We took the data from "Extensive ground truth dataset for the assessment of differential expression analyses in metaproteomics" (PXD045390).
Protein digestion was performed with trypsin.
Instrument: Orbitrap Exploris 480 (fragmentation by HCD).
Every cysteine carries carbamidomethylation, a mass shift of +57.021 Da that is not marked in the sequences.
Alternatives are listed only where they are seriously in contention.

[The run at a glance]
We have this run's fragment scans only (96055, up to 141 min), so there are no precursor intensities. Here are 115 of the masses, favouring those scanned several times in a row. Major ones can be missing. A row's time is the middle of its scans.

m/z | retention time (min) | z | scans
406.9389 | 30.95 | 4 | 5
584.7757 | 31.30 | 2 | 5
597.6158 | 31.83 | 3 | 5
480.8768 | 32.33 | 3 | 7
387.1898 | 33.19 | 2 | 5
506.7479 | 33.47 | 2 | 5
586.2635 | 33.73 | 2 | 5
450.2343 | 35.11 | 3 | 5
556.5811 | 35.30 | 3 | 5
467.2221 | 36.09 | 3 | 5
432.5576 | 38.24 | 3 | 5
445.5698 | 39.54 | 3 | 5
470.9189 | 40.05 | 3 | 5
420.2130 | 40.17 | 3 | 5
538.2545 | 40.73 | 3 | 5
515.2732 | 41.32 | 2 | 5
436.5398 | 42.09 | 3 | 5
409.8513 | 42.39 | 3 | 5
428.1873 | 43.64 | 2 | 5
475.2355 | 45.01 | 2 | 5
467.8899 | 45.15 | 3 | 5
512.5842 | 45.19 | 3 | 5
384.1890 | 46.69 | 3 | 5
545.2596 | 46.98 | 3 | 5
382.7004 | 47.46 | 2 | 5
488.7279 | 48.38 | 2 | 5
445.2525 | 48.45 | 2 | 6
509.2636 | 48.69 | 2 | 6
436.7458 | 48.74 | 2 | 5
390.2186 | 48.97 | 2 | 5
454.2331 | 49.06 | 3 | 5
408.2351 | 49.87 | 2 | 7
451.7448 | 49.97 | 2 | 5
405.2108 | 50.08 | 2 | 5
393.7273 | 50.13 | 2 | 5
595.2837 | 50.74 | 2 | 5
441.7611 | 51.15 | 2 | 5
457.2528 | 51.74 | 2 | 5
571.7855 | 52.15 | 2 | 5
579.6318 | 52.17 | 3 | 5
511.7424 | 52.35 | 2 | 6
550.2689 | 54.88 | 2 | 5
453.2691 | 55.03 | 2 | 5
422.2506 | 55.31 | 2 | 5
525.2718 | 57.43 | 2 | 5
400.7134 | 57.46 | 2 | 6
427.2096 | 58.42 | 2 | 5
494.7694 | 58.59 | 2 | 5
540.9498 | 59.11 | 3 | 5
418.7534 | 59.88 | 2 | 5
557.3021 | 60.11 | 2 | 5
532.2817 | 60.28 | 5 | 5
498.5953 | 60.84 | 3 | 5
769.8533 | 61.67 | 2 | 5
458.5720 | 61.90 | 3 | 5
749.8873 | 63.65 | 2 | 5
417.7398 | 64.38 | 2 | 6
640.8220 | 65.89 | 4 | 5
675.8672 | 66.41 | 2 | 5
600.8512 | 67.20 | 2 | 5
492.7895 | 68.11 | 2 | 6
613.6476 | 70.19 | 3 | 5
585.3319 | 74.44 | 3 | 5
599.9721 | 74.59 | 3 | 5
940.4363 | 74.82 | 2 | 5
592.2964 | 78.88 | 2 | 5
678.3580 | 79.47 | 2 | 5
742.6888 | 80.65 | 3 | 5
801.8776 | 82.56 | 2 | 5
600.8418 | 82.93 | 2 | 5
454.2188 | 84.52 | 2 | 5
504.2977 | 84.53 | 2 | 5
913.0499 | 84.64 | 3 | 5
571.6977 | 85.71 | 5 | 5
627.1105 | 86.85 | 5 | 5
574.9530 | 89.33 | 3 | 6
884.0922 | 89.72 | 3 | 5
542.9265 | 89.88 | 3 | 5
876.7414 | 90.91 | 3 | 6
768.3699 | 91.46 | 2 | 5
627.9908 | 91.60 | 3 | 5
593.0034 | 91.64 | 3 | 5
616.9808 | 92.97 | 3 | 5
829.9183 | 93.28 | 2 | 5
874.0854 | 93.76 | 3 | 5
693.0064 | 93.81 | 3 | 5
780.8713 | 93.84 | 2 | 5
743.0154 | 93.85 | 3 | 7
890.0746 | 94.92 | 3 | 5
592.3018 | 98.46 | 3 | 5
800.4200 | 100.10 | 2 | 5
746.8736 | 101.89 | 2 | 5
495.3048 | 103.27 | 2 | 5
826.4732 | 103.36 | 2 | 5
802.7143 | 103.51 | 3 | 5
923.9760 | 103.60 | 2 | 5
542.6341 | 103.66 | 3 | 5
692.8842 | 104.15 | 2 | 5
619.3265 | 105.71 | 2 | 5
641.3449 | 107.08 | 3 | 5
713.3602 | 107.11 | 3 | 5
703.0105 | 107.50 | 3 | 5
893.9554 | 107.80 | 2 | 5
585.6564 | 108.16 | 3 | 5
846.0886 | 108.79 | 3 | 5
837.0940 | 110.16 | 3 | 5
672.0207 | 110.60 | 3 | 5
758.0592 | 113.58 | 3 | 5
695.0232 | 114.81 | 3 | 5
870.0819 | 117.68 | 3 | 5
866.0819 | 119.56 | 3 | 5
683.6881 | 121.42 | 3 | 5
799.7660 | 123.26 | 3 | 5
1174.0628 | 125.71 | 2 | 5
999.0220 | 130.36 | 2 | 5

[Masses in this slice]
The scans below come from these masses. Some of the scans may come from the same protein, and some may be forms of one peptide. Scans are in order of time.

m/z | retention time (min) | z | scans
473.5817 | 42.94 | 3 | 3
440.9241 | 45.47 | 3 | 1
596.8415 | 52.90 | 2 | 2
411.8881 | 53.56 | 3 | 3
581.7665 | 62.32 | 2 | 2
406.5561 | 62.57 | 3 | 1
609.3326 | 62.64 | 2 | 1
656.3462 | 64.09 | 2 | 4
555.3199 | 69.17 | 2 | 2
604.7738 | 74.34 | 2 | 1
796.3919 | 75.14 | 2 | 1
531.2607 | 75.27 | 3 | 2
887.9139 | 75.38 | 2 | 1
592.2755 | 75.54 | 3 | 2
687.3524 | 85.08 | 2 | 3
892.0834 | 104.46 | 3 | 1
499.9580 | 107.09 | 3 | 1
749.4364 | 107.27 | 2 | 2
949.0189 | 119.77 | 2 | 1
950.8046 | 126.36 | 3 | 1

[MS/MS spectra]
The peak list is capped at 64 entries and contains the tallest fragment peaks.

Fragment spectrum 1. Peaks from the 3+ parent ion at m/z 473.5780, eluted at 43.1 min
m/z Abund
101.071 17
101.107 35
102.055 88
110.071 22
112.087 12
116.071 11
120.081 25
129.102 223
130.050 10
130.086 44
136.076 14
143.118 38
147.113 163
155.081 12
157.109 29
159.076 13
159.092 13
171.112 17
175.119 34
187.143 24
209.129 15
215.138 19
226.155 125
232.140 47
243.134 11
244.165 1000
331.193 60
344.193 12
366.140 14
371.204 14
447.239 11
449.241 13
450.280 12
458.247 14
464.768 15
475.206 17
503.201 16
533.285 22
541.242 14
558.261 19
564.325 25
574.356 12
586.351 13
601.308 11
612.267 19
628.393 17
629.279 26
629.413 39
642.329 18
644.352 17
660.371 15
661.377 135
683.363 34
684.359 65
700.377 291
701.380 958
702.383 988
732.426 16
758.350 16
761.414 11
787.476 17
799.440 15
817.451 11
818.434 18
Peak assignments:
| m/z | ion |
|---|---|
| 147.113 | y1 |
| 450.280 | y3 |
| 564.325 | y4 |
| 661.377 | y5 |
| 331.193 | y5++ |
| 558.261 | b4 |
| 758.350 | b6 |
| 129.102 | y1-H2O |
| 130.086 | y1-NH3 |
| 644.352 | y5-NH3 |
| 541.242 | b4-NH3 |
| 101.107 | a1 |
| 101.071 | Q immonium |
| 102.055 | E immonium |
| 112.087 | R-NH3 immonium |
| 120.081 | F immonium |
| 159.092 | W immonium |
Best candidate: KWDQAEPNFRK (prob. 90%)
From: Conserved hypothetical TPR repeat protein (RL0936, Q1MKS1, Rhizobium johnstonii)

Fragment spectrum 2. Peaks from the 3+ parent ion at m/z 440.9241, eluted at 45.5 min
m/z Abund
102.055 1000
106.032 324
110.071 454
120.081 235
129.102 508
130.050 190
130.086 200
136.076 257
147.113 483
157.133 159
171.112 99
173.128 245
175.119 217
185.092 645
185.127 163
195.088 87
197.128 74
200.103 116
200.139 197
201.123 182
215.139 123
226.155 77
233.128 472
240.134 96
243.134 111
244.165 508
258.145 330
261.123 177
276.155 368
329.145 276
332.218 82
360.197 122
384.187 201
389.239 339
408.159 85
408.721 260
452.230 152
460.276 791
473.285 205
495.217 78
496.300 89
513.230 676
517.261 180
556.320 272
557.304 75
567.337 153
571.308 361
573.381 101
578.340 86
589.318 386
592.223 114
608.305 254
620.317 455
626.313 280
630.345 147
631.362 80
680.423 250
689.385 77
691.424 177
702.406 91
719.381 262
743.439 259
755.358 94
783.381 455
Peak assignments:
| m/z | ion |
|---|---|
| 147.113 | y1 |
| 244.165 | y2 |
| 517.261 | y5 |
| 630.345 | y6 |
| 578.340 | b5 |
| 691.424 | b6 |
| 129.102 | y1-H2O |
| 130.086 | y1-NH3 |
| 226.155 | y2-H2O |
| 110.071 | H immonium |
Best candidate: KHLQALIASDPK (prob. 90%)
From: Conserved hypothetical TPR repeat protein (RL0936, Q1MKS1, Rhizobium johnstonii)

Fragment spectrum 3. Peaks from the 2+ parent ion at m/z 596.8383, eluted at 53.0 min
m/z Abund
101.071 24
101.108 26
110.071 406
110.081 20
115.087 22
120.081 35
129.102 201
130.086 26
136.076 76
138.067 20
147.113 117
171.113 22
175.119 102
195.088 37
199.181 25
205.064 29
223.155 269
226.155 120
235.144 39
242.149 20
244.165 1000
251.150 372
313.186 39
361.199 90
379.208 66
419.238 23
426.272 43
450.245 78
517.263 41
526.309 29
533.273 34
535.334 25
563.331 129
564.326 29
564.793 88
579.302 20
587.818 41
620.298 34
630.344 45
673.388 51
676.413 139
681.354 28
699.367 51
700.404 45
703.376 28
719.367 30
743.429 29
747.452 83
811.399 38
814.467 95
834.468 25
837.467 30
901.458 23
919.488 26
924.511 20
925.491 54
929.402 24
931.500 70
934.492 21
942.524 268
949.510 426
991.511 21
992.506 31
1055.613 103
Relative to scan 2, this peptide measures about 128.09 Da lighter. Shared peaks include scan 2's y1, y2, y5 and y6. Moved by the same mass: scan 2's b5 to 450.245 (b4 here), b6 to 563.331 (b5 here).
Peak assignments:
| m/z | ion |
|---|---|
| 147.113 | y1 |
| 244.165 | y2 |
| 517.263 | y5 |
| 630.344 | y6 |
| 743.429 | y7 |
| 814.467 | y8 |
| 942.524 | y9 |
| 1055.613 | y10 |
| 251.150 | b2 |
| 379.208 | b3 |
| 450.245 | b4 |
| 563.331 | b5 |
| 676.413 | b6 |
| 747.452 | b7 |
| 949.510 | b9 |
| 129.102 | y1-H2O |
| 130.086 | y1-NH3 |
| 226.155 | y2-H2O |
| 924.511 | y9-H2O |
| 925.491 | y9-NH3 |
| 361.199 | b3-H2O |
| 931.500 | b9-H2O |
| 223.155 | a2 |
| 535.334 | a5 |
| 242.149 | int. LQ |
| 313.186 | int. LQA |
| 426.272 | int. LQAL |
| 101.071 | Q immonium |
| 101.108 | K immonium |
| 110.071 | H immonium |
Best candidate: HLQALIASDPK (prob. 99%)
From: Conserved hypothetical TPR repeat protein (RL0936, Q1MKS1, Rhizobium johnstonii)

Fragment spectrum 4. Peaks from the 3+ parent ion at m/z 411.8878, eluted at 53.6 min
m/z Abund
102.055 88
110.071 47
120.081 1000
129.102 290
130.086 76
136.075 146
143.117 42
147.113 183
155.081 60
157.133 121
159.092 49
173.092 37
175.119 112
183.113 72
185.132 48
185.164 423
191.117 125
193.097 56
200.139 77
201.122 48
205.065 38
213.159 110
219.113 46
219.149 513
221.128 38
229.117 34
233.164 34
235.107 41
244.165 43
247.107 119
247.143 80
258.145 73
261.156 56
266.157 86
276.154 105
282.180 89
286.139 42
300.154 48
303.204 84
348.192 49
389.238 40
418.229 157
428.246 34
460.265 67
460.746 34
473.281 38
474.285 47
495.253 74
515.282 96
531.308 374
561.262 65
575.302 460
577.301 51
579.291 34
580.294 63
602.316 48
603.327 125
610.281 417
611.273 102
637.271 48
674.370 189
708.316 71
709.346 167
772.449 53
Peak assignments:
| m/z | ion |
|---|---|
| 147.113 | y1 |
| 129.102 | y1-H2O |
| 130.086 | y1-NH3 |
| 495.253 | y9-NH3++ |
| 200.139 | a2 |
| 102.055 | E immonium |
Best candidate: NLDEGLGM[+15.9949]IKK (prob. 60%)
From: Conserved hypothetical TPR repeat protein (RL0936, Q1MKS1, Rhizobium johnstonii), if the peptide is right

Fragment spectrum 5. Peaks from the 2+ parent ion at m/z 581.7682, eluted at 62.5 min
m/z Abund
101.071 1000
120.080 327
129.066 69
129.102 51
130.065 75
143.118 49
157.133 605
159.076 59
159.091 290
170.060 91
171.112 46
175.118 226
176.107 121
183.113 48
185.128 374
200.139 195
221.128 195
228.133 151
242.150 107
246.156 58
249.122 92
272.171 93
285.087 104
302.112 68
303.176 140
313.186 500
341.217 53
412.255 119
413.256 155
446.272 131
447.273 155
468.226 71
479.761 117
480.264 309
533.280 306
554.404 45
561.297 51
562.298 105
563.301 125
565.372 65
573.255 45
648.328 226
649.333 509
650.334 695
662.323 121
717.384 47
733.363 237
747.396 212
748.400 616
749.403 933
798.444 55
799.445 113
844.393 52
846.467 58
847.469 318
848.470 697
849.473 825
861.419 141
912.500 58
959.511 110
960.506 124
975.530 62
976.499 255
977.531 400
Peak assignments:
| m/z | ion |
|---|---|
| 175.118 | y1 |
| 533.280 | y4 |
| 662.323 | y5 |
| 733.363 | y6 |
| 861.419 | y7 |
| 302.112 | b2 |
| 844.393 | y7-NH3 |
| 573.255 | precursor-NH3++ |
| 101.071 | Q immonium |
| 120.080 | F immonium |
| 159.091 | W immonium |
Best candidate: WDQAEPNFR (prob. 90%)
From: Conserved hypothetical TPR repeat protein (RL0936, Q1MKS1, Rhizobium johnstonii)

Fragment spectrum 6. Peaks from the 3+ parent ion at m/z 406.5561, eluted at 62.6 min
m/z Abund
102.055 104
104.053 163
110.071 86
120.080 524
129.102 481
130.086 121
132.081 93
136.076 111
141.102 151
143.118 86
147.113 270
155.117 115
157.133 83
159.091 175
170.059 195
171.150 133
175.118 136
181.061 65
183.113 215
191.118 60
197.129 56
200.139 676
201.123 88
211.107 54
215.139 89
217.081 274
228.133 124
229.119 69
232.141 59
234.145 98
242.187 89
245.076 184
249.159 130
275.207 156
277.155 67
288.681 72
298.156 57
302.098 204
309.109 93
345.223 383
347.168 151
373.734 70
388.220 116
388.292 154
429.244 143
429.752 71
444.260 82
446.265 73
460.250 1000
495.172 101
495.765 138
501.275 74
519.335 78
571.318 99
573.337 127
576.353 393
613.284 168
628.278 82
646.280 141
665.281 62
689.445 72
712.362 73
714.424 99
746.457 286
Peak assignments:
| m/z | ion |
|---|---|
| 147.113 | y1 |
| 275.207 | y2 |
| 388.292 | y3 |
| 519.335 | y4 |
| 576.353 | y5 |
| 288.681 | y5++ |
| 689.445 | y6 |
| 345.223 | y6++ |
| 746.457 | y7 |
| 373.734 | y7++ |
| 495.765 | y9++ |
| 228.133 | b2 |
| 129.102 | y1-H2O |
| 130.086 | y1-NH3 |
| 429.244 | y8-H2O++ |
| 211.107 | b2-NH3 |
| 200.139 | a2 |
| 302.098 | int. DEG |
| 102.055 | E immonium |
| 104.053 | M immonium |
Best candidate: NLDEGLGMIKK (prob. 99%)
From: Conserved hypothetical TPR repeat protein (RL0936, Q1MKS1, Rhizobium johnstonii)

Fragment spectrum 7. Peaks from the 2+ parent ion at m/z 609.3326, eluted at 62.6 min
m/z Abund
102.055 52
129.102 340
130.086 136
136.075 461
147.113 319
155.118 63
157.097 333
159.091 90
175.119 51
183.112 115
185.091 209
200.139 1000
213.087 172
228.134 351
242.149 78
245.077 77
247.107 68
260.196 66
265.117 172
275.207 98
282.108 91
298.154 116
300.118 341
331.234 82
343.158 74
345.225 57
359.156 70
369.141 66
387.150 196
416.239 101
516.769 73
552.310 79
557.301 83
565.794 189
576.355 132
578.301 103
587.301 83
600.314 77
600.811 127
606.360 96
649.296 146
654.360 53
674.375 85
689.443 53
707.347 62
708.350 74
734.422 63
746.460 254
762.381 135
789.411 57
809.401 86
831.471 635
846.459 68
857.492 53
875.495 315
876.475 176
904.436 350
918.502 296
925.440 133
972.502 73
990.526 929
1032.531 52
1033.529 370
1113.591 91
Same neutral mass as scan 6, at another charge and at about the same time. The peaks in common include scan 6's b2, y1, y2, y5, y6, y6++ and y7.
Peak assignments:
| m/z | ion |
|---|---|
| 147.113 | y1 |
| 275.207 | y2 |
| 576.355 | y5 |
| 689.443 | y6 |
| 345.225 | y6++ |
| 746.460 | y7 |
| 875.495 | y8 |
| 990.526 | y9 |
| 552.310 | y10++ |
| 228.134 | b2 |
| 343.158 | b3 |
| 129.102 | y1-H2O |
| 130.086 | y1-NH3 |
| 857.492 | y8-H2O |
| 972.502 | y9-H2O |
| 925.440 | b9-H2O |
| 200.139 | a2 |
| 600.811 | precursor-NH3++ |
| 102.055 | E immonium |
Best candidate: NLDEGLGMIKK (prob. 99%)
From: Conserved hypothetical TPR repeat protein (RL0936, Q1MKS1, Rhizobium johnstonii)
Likely co-fragmented peptide: SPDSPQFQALK, charge 2, m/z 609.31; its peaks: b2 185.091, y2 260.196, b3 300.118, y3 331.234, b4 387.150, y5 606.360, y6 734.422, y7 831.471, y8 918.502, y9 1033.529

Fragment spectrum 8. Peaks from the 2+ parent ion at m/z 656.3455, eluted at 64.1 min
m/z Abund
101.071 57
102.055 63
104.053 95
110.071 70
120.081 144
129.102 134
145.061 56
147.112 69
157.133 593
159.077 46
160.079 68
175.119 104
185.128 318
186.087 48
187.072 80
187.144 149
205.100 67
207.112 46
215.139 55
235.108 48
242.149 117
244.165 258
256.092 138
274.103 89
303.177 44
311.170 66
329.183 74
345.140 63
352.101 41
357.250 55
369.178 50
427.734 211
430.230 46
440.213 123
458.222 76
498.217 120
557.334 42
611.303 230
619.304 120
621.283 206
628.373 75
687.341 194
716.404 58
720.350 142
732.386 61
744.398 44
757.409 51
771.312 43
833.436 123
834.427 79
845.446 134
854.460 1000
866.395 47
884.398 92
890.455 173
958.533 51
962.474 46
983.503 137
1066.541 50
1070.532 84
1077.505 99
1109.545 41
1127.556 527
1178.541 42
Peak assignments:
| m/z | ion |
|---|---|
| 147.112 | y1 |
| 244.165 | y2 |
| 357.250 | y3 |
| 557.334 | y5 |
| 757.409 | y7 |
| 854.460 | y8 |
| 427.734 | y8++ |
| 983.503 | y9 |
| 1070.532 | y10 |
| 1127.556 | y11 |
| 185.128 | b2 |
| 242.149 | b3 |
| 329.183 | b4 |
| 458.222 | b5 |
| 129.102 | y1-H2O |
| 1109.545 | y11-H2O |
| 311.170 | b4-H2O |
| 440.213 | b5-H2O |
| 157.133 | a2 |
| 430.230 | a5 |
| 145.061 | int. GS |
| 256.092 | int. GSE-H2O |
| 274.103 | int. GSE |
| 369.178 | int. PEAA |
| 498.217 | int. PEAAE |
| 611.303 | int. PEAAEI |
| 102.055 | E immonium |
Best candidate: ALGSEPEAAEIPK (prob. 99%)
From: Conserved hypothetical TPR repeat protein (RL0936, Q1MKS1, Rhizobium johnstonii)
Likely co-fragmented peptide: MTDETISEIDR, charge 2, m/z 655.30; its peaks: y1 175.119, y5 619.304, y6 732.386, y7 833.436, y8 962.474, y9 1077.505

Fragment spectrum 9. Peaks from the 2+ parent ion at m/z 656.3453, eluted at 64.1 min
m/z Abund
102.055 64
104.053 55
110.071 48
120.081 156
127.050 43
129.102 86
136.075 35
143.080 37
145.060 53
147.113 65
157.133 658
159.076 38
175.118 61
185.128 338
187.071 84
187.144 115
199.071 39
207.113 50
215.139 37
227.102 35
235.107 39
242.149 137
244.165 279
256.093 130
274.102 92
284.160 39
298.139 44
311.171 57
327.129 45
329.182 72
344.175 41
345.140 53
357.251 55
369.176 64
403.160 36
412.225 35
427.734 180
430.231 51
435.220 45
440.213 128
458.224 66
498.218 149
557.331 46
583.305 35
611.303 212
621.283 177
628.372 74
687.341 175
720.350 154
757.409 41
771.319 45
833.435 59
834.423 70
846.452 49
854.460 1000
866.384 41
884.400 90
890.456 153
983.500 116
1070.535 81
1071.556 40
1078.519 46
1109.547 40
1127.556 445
The same precursor as scan 8 and at about the same time. The peaks in common include that scan's y3, y5, y7, y8, y8++, y9, y10 and y11.
Peak assignments:
| m/z | ion |
|---|---|
| 147.113 | y1 |
| 244.165 | y2 |
| 357.251 | y3 |
| 557.331 | y5 |
| 628.372 | y6 |
| 757.409 | y7 |
| 854.460 | y8 |
| 427.734 | y8++ |
| 983.500 | y9 |
| 1070.535 | y10 |
| 1127.556 | y11 |
| 185.128 | b2 |
| 242.149 | b3 |
| 329.182 | b4 |
| 458.224 | b5 |
| 129.102 | y1-H2O |
| 1109.547 | y11-H2O |
| 311.171 | b4-H2O |
| 440.213 | b5-H2O |
| 157.133 | a2 |
| 430.231 | a5 |
| 127.050 | int. GS-H2O |
| 143.080 | int. AA |
| 145.060 | int. GS |
| 227.102 | int. EP |
| 298.139 | int. PEA |
| 369.176 | int. PEAA |
| 498.218 | int. PEAAE |
| 611.303 | int. PEAAEI |
| 102.055 | E immonium |
Best candidate: ALGSEPEAAEIPK (prob. 99%)
From: Conserved hypothetical TPR repeat protein (RL0936, Q1MKS1, Rhizobium johnstonii)
Likely co-fragmented peptide: GESFGLVGESGSGK, charge 2, m/z 655.82; its peaks: b2 187.071, b3 274.102, y5 435.220, y7 621.283, y8 720.350, y9 833.435, y10 890.456

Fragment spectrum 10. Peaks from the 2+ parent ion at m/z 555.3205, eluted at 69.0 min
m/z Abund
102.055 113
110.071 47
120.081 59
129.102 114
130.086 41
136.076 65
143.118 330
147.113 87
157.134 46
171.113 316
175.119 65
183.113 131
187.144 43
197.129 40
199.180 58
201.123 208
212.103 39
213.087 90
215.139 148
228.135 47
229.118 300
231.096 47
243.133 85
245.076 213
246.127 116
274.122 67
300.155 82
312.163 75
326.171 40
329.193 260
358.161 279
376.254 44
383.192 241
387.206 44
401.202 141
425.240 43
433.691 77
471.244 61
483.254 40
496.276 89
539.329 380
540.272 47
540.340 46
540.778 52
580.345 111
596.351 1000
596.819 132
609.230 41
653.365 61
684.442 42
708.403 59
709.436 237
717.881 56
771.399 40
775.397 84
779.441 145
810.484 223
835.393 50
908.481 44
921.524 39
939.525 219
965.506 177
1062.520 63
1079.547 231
Peak assignments:
| m/z | ion |
|---|---|
| 175.119 | y1 |
| 329.193 | y3 |
| 539.329 | y5 |
| 596.351 | y6 |
| 709.436 | y7 |
| 810.484 | y8 |
| 939.525 | y9 |
| 171.113 | b2 |
| 300.155 | b3 |
| 401.202 | b4 |
| 312.163 | y3-NH3 |
| 383.192 | b4-H2O |
| 496.276 | b5-H2O |
| 143.118 | a2 |
| 187.144 | int. TI-CO |
| 197.129 | int. TI-H2O |
| 213.087 | int. ET-H2O |
| 215.139 | int. TI |
| 231.096 | int. ET |
| 102.055 | E immonium |
Best candidate: AVETIGPIPGR (prob. 99%)
From: Conserved hypothetical TPR repeat protein (RL0936, Q1MKS1, Rhizobium johnstonii)
Likely co-fragmented peptide: LDEILNGEAQGFTKK, charge 3, m/z 554.96; its peaks: y1 147.113, b2 229.118, b3 358.161, y3 376.254, b4 471.244, y5 580.345, y6 708.403, y7 779.441, y8 908.481, y9 965.506, y10 1079.547

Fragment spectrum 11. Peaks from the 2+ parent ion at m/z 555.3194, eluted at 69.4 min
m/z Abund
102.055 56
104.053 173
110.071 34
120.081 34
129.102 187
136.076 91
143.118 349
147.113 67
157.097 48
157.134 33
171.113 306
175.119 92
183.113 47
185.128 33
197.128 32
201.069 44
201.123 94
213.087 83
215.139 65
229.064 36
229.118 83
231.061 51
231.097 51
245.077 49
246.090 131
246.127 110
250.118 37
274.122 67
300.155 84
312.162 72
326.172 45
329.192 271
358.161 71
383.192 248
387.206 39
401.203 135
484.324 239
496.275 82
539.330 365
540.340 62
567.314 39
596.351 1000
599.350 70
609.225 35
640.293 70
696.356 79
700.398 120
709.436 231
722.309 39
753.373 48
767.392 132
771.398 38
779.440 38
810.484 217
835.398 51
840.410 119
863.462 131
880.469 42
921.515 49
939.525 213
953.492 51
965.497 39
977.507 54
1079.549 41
Same precursor as scan 10 and at about the same time. The peaks in common include scan 10's b4, y1, y3, y5, y6, y7, y8 and y9.
Peak assignments:
| m/z | ion |
|---|---|
| 175.119 | y1 |
| 329.192 | y3 |
| 539.330 | y5 |
| 596.351 | y6 |
| 709.436 | y7 |
| 810.484 | y8 |
| 939.525 | y9 |
| 171.113 | b2 |
| 300.155 | b3 |
| 401.203 | b4 |
| 921.515 | y9-H2O |
| 383.192 | b4-H2O |
| 496.275 | b5-H2O |
| 143.118 | a2 |
| 197.128 | int. TI-H2O |
| 201.123 | int. VE-CO |
| 213.087 | int. ET-H2O |
| 215.139 | int. TI |
| 229.118 | int. VE |
| 231.097 | int. ET |
| 102.055 | E immonium |
Best candidate: AVETIGPIPGR (prob. 99%)
From: Conserved hypothetical TPR repeat protein (RL0936, Q1MKS1, Rhizobium johnstonii)

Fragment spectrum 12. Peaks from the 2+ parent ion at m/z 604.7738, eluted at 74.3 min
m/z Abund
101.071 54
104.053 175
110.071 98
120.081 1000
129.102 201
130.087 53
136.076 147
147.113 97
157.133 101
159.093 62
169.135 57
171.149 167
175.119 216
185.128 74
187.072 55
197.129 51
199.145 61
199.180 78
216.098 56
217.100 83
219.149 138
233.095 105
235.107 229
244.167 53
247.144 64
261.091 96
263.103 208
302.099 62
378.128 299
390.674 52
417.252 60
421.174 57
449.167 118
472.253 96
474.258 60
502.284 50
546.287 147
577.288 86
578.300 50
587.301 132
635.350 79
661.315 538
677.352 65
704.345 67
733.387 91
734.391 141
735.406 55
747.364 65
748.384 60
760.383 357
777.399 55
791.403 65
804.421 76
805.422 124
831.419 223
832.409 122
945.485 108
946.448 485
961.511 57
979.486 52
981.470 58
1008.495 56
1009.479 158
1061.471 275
Peak assignments:
| m/z | ion |
|---|---|
| 175.119 | y1 |
| 546.287 | y4 |
| 661.315 | y5 |
| 760.383 | y6 |
| 831.419 | y7 |
| 946.448 | y8 |
| 1061.471 | y9 |
| 263.103 | b2 |
| 378.128 | b3 |
| 449.167 | b4 |
| 235.107 | a2 |
| 421.174 | a4 |
| 187.072 | int. DA |
| 302.099 | int. DDA |
| 120.081 | F immonium |
Best candidate: FDDAVDELER (prob. 99%)
From: Conserved hypothetical TPR repeat protein (RL0936, Q1MKS1, Rhizobium johnstonii)

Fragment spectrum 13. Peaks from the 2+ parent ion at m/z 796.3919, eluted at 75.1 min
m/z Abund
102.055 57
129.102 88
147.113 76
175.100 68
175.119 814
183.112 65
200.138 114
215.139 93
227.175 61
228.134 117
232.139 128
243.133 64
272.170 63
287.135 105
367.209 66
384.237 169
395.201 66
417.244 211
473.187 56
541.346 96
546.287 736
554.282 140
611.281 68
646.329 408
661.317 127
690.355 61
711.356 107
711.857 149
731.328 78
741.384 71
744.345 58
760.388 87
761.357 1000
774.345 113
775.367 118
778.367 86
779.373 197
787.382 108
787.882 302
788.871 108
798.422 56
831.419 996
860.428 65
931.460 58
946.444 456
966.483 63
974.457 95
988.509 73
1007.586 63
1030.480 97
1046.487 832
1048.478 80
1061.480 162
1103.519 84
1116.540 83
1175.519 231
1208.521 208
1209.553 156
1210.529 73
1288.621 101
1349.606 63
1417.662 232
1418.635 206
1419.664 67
Compared with scan 12, this peptide measures about 383.24 Da heavier. Recurring here: scan 12's y1, y4, y5, y6, y7, y8 and y9. Shifted by that mass: that scan's b2 to 646.329 (b5 here), b3 to 761.357 (b6 here).
Peak assignments:
| m/z | ion |
|---|---|
| 175.119 | y1 |
| 417.244 | y3 |
| 546.287 | y4 |
| 661.317 | y5 |
| 760.388 | y6 |
| 831.419 | y7 |
| 946.444 | y8 |
| 1061.480 | y9 |
| 228.134 | b2 |
| 384.237 | b3 |
| 646.329 | b5 |
| 761.357 | b6 |
| 931.460 | b8 |
| 1046.487 | b9 |
| 1288.621 | b11 |
| 1417.662 | b12 |
| 287.135 | y2-NH3 |
| 731.328 | y12-NH3++ |
| 367.209 | b3-NH3 |
| 200.138 | a2 |
| 787.382 | precursor-H2O++ |
| 787.882 | precursor-NH3++ |
| 215.139 | int. EL-CO |
| 243.133 | int. EL |
| 102.055 | E immonium |
Best candidate: LNRFDDAVDELER (prob. 99%)
From: Conserved hypothetical TPR repeat protein (RL0936, Q1MKS1, Rhizobium johnstonii)

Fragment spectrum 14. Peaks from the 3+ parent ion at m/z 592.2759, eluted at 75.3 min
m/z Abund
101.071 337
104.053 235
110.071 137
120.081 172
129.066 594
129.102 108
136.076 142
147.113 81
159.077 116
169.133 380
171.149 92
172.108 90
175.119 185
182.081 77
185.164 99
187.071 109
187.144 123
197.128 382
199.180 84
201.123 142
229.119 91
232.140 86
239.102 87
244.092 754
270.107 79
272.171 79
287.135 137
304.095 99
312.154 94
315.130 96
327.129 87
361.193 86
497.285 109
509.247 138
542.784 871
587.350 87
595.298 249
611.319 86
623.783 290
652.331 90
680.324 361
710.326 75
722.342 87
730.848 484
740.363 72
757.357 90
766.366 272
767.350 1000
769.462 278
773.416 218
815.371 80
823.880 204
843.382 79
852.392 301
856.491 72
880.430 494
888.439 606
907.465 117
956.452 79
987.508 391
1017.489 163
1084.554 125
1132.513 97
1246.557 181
Peak assignments:
| m/z | ion |
|---|---|
| 175.119 | y1 |
| 361.193 | y2 |
| 595.298 | y4 |
| 710.326 | y5 |
| 767.350 | y6 |
| 880.430 | y7 |
| 1017.489 | y8 |
| 509.247 | y8++ |
| 1132.513 | y9 |
| 1246.557 | y10 |
| 623.783 | y10++ |
| 680.324 | y11++ |
| 730.848 | y12++ |
| 766.366 | y13++ |
| 823.880 | y14++ |
| 852.392 | y15++ |
| 129.066 | b2 |
| 244.092 | b3 |
| 315.130 | b4 |
| 722.342 | y12-NH3++ |
| 757.357 | y13-H2O++ |
| 815.371 | y14-NH3++ |
| 843.382 | y15-H2O++ |
| 101.071 | a2 |
| 287.135 | a4 |
| 159.077 | int. DA-CO |
| 187.071 | int. DA |
| 110.071 | H immonium |
| 136.076 | Y immonium |
Best candidate: AGDATINDHLGDAYWR (prob. 99%)
From: Conserved hypothetical TPR repeat protein (RL0936, Q1MKS1, Rhizobium johnstonii)
Likely co-fragmented peptide: VPVDGELLEGR, charge 2, m/z 592.32; its peaks: b2 197.128, y2 232.140, y5 587.350, y7 773.416, y8 888.439, y9 987.508

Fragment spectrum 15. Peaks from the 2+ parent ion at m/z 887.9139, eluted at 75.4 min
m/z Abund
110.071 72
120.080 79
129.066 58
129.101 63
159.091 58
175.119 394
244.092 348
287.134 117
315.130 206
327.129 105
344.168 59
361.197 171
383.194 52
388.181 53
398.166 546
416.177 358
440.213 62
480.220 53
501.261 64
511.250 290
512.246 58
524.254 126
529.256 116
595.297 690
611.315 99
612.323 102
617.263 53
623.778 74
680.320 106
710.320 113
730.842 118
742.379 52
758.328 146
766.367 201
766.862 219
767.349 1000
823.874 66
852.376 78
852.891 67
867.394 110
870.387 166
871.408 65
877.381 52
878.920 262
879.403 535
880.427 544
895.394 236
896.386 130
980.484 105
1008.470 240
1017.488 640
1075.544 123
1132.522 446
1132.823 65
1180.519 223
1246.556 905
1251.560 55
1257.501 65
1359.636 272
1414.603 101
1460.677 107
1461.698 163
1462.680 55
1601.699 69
The same neutral mass as scan 14, at another charge and at about the same time. Recurring here: that scan's y9, y10, y10++, y11++, y12++, y13++, y14++ and y15++.
Peak assignments:
| m/z | ion |
|---|---|
| 175.119 | y1 |
| 361.197 | y2 |
| 524.254 | y3 |
| 595.297 | y4 |
| 710.320 | y5 |
| 767.349 | y6 |
| 880.427 | y7 |
| 1017.488 | y8 |
| 1132.522 | y9 |
| 1246.556 | y10 |
| 623.778 | y10++ |
| 1359.636 | y11 |
| 680.320 | y11++ |
| 1460.677 | y12 |
| 730.842 | y12++ |
| 766.367 | y13++ |
| 823.874 | y14++ |
| 852.376 | y15++ |
| 129.066 | b2 |
| 244.092 | b3 |
| 315.130 | b4 |
| 416.177 | b5 |
| 529.256 | b6 |
| 758.328 | b8 |
| 895.394 | b9 |
| 1008.470 | b10 |
| 1180.519 | b12 |
| 1251.560 | b13 |
| 1414.603 | b14 |
| 344.168 | y2-NH3 |
| 398.166 | b5-H2O |
| 511.250 | b6-H2O |
| 877.381 | b9-H2O |
| 287.134 | a4 |
| 388.181 | a5 |
| 501.261 | a6 |
| 867.394 | a9 |
| 878.920 | precursor-H2O++ |
| 879.403 | precursor-NH3++ |
| 480.220 | int. INDH |
| 110.071 | H immonium |
| 159.091 | W immonium |
| 766.862 | y13++ isotope |
Best candidate: AGDATINDHLGDAYWR (prob. 99%)
From: Conserved hypothetical TPR repeat protein (RL0936, Q1MKS1, Rhizobium johnstonii)

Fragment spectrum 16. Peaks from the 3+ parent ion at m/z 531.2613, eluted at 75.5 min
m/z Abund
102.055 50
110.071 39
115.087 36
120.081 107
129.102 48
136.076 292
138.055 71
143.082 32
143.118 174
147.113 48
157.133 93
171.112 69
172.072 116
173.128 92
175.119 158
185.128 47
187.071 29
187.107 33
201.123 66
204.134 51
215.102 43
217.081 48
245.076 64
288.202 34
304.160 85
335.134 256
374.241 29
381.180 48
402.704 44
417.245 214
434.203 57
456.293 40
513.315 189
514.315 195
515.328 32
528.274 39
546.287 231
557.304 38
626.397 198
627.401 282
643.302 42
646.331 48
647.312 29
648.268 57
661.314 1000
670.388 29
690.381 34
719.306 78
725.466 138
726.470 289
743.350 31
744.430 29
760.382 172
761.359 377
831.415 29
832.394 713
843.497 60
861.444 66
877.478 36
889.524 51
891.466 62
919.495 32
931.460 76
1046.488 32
Same neutral mass as scan 13, in a different charge state and at about the same time. Recurring here: scan 13's b8, b9, y1, y3, y4, y5, y6 and y7.
Peak assignments:
| m/z | ion |
|---|---|
| 175.119 | y1 |
| 304.160 | y2 |
| 417.245 | y3 |
| 546.287 | y4 |
| 661.314 | y5 |
| 760.382 | y6 |
| 831.415 | y7 |
| 646.331 | b5 |
| 761.359 | b6 |
| 381.180 | b6++ |
| 832.394 | b7 |
| 931.460 | b8 |
| 1046.488 | b9 |
| 528.274 | y4-H2O |
| 643.302 | y5-H2O |
| 743.350 | b6-H2O |
| 143.118 | int. AV-CO |
| 171.112 | int. AV |
| 187.071 | int. DA |
| 187.107 | int. VD-CO |
| 215.102 | int. VD |
| 217.081 | int. DE-CO |
| 245.076 | int. DE |
| 102.055 | E immonium |
| 120.081 | F immonium |
Best candidate: LNRFDDAVDELER (prob. 99%)
From: Conserved hypothetical TPR repeat protein (RL0936, Q1MKS1, Rhizobium johnstonii)

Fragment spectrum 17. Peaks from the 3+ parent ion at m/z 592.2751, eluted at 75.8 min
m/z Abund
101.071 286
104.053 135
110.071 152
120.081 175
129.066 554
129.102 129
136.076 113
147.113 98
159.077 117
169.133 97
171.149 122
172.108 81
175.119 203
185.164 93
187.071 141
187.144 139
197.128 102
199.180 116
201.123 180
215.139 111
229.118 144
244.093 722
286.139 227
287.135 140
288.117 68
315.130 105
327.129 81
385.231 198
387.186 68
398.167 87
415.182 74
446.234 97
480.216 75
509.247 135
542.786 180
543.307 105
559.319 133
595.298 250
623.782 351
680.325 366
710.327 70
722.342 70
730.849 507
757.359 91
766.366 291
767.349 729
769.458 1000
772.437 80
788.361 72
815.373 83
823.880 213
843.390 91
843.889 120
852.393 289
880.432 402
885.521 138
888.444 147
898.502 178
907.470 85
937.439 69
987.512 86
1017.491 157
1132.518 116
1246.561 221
Same precursor as scan 14 and at about the same time. The peaks in common include that scan's y9, y10, y10++, y11++, y12++, y13++, y14++ and y15++.
Peak assignments:
| m/z | ion |
|---|---|
| 175.119 | y1 |
| 595.298 | y4 |
| 710.327 | y5 |
| 767.349 | y6 |
| 880.432 | y7 |
| 1017.491 | y8 |
| 509.247 | y8++ |
| 1132.518 | y9 |
| 1246.561 | y10 |
| 623.782 | y10++ |
| 680.325 | y11++ |
| 730.849 | y12++ |
| 766.366 | y13++ |
| 823.880 | y14++ |
| 852.393 | y15++ |
| 129.066 | b2 |
| 244.093 | b3 |
| 315.130 | b4 |
| 722.342 | y12-NH3++ |
| 757.359 | y13-H2O++ |
| 815.373 | y14-NH3++ |
| 843.390 | y15-H2O++ |
| 398.167 | b5-H2O |
| 101.071 | a2 |
| 287.135 | a4 |
| 187.144 | int. TI-CO |
| 197.128 | int. TI-H2O |
| 215.139 | int. TI |
| 288.117 | int. DAT |
| 480.216 | int. INDH |
| 110.071 | H immonium |
| 136.076 | Y immonium |
| 843.889 | y15-H2O++ isotope |
Best candidate: AGDATINDHLGDAYWR (prob. 99%)
From: Conserved hypothetical TPR repeat protein (RL0936, Q1MKS1, Rhizobium johnstonii)
Likely co-fragmented peptide: ADVEPILAEAR, charge 2, m/z 592.32; its peaks: b2 187.071, b3 286.139, b4 415.182, y4 446.234, y5 559.319, y7 769.458, y8 898.502

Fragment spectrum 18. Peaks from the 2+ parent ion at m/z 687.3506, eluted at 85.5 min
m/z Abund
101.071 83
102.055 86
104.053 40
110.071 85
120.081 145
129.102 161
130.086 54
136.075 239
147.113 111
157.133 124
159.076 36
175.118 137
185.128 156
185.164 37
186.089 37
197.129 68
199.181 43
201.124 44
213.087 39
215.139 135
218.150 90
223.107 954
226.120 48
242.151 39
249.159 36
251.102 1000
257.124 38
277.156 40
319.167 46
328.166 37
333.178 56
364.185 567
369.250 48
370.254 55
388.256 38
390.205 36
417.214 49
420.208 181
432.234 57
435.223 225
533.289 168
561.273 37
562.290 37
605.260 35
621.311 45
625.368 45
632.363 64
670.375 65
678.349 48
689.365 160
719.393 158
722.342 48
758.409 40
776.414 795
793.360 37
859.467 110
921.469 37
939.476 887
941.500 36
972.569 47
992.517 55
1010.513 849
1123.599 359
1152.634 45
Peak assignments:
| m/z | ion |
|---|---|
| 147.113 | y1 |
| 218.150 | y2 |
| 333.178 | y3 |
| 420.208 | y4 |
| 533.289 | y5 |
| 632.363 | y6 |
| 719.393 | y7 |
| 776.414 | y8 |
| 939.476 | y9 |
| 1010.513 | y10 |
| 1123.599 | y11 |
| 251.102 | b2 |
| 364.185 | b3 |
| 435.223 | b4 |
| 129.102 | y1-H2O |
| 130.086 | y1-NH3 |
| 201.124 | y2-NH3 |
| 758.409 | y8-H2O |
| 921.469 | y9-H2O |
| 417.214 | b4-H2O |
| 223.107 | a2 |
| 678.349 | precursor-H2O++ |
| 157.133 | int. LA-CO |
| 185.128 | int. LA |
| 249.159 | int. YL-CO |
| 277.156 | int. YL |
| 136.075 | Y immonium |
Best candidate: SYLAYGSVLSDAK (prob. 99%)
From: Conserved hypothetical TPR repeat protein (RL0936, Q1MKS1, Rhizobium johnstonii)

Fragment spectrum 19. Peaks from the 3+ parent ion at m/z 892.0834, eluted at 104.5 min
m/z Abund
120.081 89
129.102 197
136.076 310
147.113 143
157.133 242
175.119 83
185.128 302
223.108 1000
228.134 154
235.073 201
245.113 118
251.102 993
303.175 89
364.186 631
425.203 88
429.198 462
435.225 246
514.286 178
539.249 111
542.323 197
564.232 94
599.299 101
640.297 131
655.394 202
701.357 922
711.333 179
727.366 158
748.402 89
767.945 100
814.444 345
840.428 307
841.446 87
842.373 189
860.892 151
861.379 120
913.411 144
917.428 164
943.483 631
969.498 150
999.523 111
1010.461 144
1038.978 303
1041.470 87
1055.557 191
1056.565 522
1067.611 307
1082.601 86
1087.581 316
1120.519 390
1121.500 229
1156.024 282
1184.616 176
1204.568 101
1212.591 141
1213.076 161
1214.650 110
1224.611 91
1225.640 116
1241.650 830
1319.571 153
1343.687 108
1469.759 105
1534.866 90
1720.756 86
Relative to scan 18, the neutral mass is about 1300.54 Da heavier. The peaks in common include that scan's b2, b3, b4 and y1. Shifted by that mass: scan 18's y4 to 1720.756 (y15 here).
Peak assignments:
| m/z | ion |
|---|---|
| 147.113 | y1 |
| 425.203 | y3 |
| 539.249 | y4 |
| 640.297 | y5 |
| 711.333 | y6 |
| 842.373 | y7 |
| 913.411 | y8 |
| 1041.470 | y9 |
| 1319.571 | y11 |
| 1720.756 | y15 |
| 860.892 | y15++ |
| 917.428 | y16++ |
| 1010.461 | y18++ |
| 1038.978 | y19++ |
| 1120.519 | y20++ |
| 1156.024 | y21++ |
| 1212.591 | y22++ |
| 251.102 | b2 |
| 364.186 | b3 |
| 435.225 | b4 |
| 129.102 | y1-H2O |
| 245.113 | y2-NH3 |
| 223.108 | a2 |
| 136.076 | Y immonium |
Best candidate: SYLAYGSVLSDAKDYQAMATNYDK (prob. 99%)
From: Conserved hypothetical TPR repeat protein (RL0936, Q1MKS1, Rhizobium johnstonii)
Likely co-fragmented peptide: ALEDIGQLELPETAAGR, charge 2, m/z 891.97; its peaks: y1 175.119, b2 185.128, b4 429.198, y7 701.357, b7 727.366, y8 814.444, y9 943.483, b9 969.498, y10 1056.565, y12 1241.650, y14 1469.759

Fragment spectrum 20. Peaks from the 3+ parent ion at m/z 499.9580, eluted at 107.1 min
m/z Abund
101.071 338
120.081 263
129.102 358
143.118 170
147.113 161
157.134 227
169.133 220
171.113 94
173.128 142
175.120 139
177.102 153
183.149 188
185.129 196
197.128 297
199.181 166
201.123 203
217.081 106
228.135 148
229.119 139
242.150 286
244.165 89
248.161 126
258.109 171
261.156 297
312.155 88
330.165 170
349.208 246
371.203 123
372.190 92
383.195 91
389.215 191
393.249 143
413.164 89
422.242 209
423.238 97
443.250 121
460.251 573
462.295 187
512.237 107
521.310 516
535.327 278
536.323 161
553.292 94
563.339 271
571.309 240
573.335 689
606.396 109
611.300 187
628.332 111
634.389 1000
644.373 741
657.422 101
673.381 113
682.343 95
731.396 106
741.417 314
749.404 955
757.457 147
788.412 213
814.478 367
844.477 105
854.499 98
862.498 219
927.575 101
Peak assignments:
| m/z | ion |
|---|---|
| 147.113 | y1 |
| 261.156 | y3 |
| 389.215 | y4 |
| 460.251 | y5 |
| 573.335 | y6 |
| 644.373 | y7 |
| 757.457 | y8 |
| 814.478 | y9 |
| 201.123 | b2 |
| 330.165 | b3 |
| 443.250 | b4 |
| 571.309 | b5 |
| 741.417 | b7 |
| 854.499 | b8 |
| 129.102 | y1-H2O |
| 371.203 | y4-H2O |
| 372.190 | y4-NH3 |
| 312.155 | b3-H2O |
| 553.292 | b5-H2O |
| 173.128 | a2 |
| 242.150 | int. GLA |
| 101.071 | Q immonium |
Best candidate: ISELQLGLALAQGGK (prob. 99%)
From: Conserved hypothetical TPR repeat protein (RL0936, Q1MKS1, Rhizobium johnstonii)

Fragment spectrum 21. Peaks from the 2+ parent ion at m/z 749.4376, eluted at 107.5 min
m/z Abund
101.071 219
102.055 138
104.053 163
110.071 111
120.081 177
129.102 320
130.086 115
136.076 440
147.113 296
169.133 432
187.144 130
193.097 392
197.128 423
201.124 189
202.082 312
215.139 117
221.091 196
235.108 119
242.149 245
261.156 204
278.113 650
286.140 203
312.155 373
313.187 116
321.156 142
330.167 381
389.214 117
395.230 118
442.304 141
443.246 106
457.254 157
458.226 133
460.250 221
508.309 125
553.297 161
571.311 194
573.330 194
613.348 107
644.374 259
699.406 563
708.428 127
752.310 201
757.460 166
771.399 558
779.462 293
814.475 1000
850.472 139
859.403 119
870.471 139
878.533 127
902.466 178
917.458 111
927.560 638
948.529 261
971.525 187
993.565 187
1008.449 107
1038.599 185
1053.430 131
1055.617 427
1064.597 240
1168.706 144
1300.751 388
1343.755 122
The same neutral mass as scan 20, at another charge and at about the same time. Recurring here: scan 20's y1, y3, y4, y5, y6, y7, y8 and y9.
Peak assignments:
| m/z | ion |
|---|---|
| 147.113 | y1 |
| 261.156 | y3 |
| 389.214 | y4 |
| 460.250 | y5 |
| 573.330 | y6 |
| 644.374 | y7 |
| 757.460 | y8 |
| 814.475 | y9 |
| 927.560 | y10 |
| 1055.617 | y11 |
| 1168.706 | y12 |
| 201.124 | b2 |
| 330.167 | b3 |
| 443.246 | b4 |
| 571.311 | b5 |
| 129.102 | y1-H2O |
| 130.086 | y1-NH3 |
| 312.155 | b3-H2O |
| 553.297 | b5-H2O |
| 242.149 | int. GLA |
| 313.187 | int. LAQ |
| 458.226 | int. SELQ |
| 101.071 | Q immonium |
| 102.055 | E immonium |
Best candidate: ISELQLGLALAQGGK (prob. 99%)
From: Conserved hypothetical TPR repeat protein (RL0936, Q1MKS1, Rhizobium johnstonii)
Likely co-fragmented peptide: ANSGHPGMPM[+15.9949]GMADVATVLFTK, charge 3, m/z 750.02; its peaks: y3 395.230, y4 508.309, y6 708.428, b8 752.310, y7 779.462, y8 878.533, y9 993.565, b11 1053.430, y10 1064.597

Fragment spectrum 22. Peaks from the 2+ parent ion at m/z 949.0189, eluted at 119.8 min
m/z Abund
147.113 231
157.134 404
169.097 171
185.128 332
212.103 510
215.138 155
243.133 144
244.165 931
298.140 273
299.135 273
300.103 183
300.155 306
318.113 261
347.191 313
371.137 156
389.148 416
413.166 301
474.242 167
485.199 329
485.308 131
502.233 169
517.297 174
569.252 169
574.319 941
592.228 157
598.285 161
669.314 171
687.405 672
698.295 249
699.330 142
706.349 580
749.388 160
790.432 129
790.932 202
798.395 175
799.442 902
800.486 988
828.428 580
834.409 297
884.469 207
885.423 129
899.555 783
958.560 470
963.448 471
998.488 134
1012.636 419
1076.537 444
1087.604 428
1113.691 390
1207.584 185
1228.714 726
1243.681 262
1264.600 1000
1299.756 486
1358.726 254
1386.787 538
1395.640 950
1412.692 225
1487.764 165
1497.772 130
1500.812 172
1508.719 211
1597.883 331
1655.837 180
Peak assignments:
| m/z | ion |
|---|---|
| 147.113 | y1 |
| 347.191 | y3 |
| 517.297 | y5 |
| 574.319 | y6 |
| 687.405 | y7 |
| 800.486 | y8 |
| 899.555 | y9 |
| 1012.636 | y10 |
| 1113.691 | y11 |
| 1228.714 | y12 |
| 1299.756 | y13 |
| 1386.787 | y14 |
| 1500.812 | y15 |
| 1597.883 | y16 |
| 799.442 | y16++ |
| 185.128 | b2 |
| 300.155 | b3 |
| 598.285 | b6 |
| 669.314 | b7 |
| 998.488 | b10 |
| 790.432 | y16-H2O++ |
| 790.932 | y16-NH3++ |
| 157.134 | a2 |
| 212.103 | int. PN |
| 215.138 | int. TL |
| 299.135 | int. PNS |
| 485.199 | int. PNSAD |
Best candidate: ALDPNSADTLVLLGGIAEK (prob. 99%)
From: Conserved hypothetical TPR repeat protein (RL0936, Q1MKS1, Rhizobium johnstonii)

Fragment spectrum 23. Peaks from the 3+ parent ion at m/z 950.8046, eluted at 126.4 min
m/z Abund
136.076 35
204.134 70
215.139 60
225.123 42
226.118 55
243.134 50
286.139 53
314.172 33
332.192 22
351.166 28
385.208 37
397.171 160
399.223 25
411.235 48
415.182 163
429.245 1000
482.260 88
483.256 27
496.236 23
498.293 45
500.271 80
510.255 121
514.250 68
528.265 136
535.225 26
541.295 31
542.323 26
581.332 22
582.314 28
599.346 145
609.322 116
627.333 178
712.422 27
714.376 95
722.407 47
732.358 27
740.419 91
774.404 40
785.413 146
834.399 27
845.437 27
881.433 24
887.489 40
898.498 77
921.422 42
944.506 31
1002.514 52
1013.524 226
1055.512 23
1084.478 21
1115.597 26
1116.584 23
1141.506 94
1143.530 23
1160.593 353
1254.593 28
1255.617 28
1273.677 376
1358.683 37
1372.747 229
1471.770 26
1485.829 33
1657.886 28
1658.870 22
Peak assignments:
| m/z | ion |
|---|---|
| 535.225 | y4 |
| 834.399 | y6 |
| 921.422 | y7 |
| 1084.478 | y8 |
| 1141.506 | y9 |
| 1254.593 | y10 |
| 314.172 | b3 |
| 541.295 | b5 |
| 881.433 | b8 |
| 136.076 | Y immonium |
Best candidate: ALELNPDQPQVLNYLGYSWIDMNR at M+1 (prob. 85%)
From: Conserved hypothetical TPR repeat protein (RL0936, Q1MKS1, Rhizobium johnstonii)

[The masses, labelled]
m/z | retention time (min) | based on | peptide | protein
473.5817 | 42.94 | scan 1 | KWDQAEPNFRK | Conserved hypothetical TPR repeat protein (Q1MKS1)
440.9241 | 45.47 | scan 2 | KHLQALIASDPK | Conserved hypothetical TPR repeat protein (Q1MKS1)
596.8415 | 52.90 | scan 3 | HLQALIASDPK | Conserved hypothetical TPR repeat protein (Q1MKS1)
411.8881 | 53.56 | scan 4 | NLDEGLGM[+15.9949]IKK (uncertain) | Conserved hypothetical TPR repeat protein (Q1MKS1), if the peptide is right
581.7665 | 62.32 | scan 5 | WDQAEPNFR | Conserved hypothetical TPR repeat protein (Q1MKS1)
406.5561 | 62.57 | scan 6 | NLDEGLGMIKK | Conserved hypothetical TPR repeat protein (Q1MKS1)
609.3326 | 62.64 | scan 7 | NLDEGLGMIKK | Conserved hypothetical TPR repeat protein (Q1MKS1)
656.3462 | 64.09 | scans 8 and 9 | ALGSEPEAAEIPK | Conserved hypothetical TPR repeat protein (Q1MKS1)
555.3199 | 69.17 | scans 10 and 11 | AVETIGPIPGR | Conserved hypothetical TPR repeat protein (Q1MKS1)
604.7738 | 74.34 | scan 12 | FDDAVDELER | Conserved hypothetical TPR repeat protein (Q1MKS1)
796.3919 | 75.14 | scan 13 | LNRFDDAVDELER | Conserved hypothetical TPR repeat protein (Q1MKS1)
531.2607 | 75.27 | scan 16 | LNRFDDAVDELER | Conserved hypothetical TPR repeat protein (Q1MKS1)
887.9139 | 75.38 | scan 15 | AGDATINDHLGDAYWR | Conserved hypothetical TPR repeat protein (Q1MKS1)
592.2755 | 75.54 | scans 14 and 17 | AGDATINDHLGDAYWR | Conserved hypothetical TPR repeat protein (Q1MKS1)
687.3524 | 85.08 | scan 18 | SYLAYGSVLSDAK | Conserved hypothetical TPR repeat protein (Q1MKS1)
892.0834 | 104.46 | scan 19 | SYLAYGSVLSDAKDYQAMATNYDK | Conserved hypothetical TPR repeat protein (Q1MKS1)
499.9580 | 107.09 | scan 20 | ISELQLGLALAQGGK | Conserved hypothetical TPR repeat protein (Q1MKS1)
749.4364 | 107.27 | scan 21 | ISELQLGLALAQGGK | Conserved hypothetical TPR repeat protein (Q1MKS1)
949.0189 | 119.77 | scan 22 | ALDPNSADTLVLLGGIAEK | Conserved hypothetical TPR repeat protein (Q1MKS1)
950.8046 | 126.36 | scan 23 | ALELNPDQPQVLNYLGYSWIDMNR at M+1 | Conserved hypothetical TPR repeat protein (Q1MKS1)

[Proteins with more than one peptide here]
- Scans 1, 2, 3, 5, 6, 7, 8, 9, 10, 11, 12, 13, 14, 15, 16, 17, 18, 19, 20, 21, 22 and 23: 15 peptides of Conserved hypothetical TPR repeat protein (RL0936, Q1MKS1, Rhizobium johnstonii). These scans cover residues 318-336, 359-373, 379-390, 394-428, 446-491, 513-525, 531-546 and 560-572 of its 610 residues. Scan 4 may belong here too.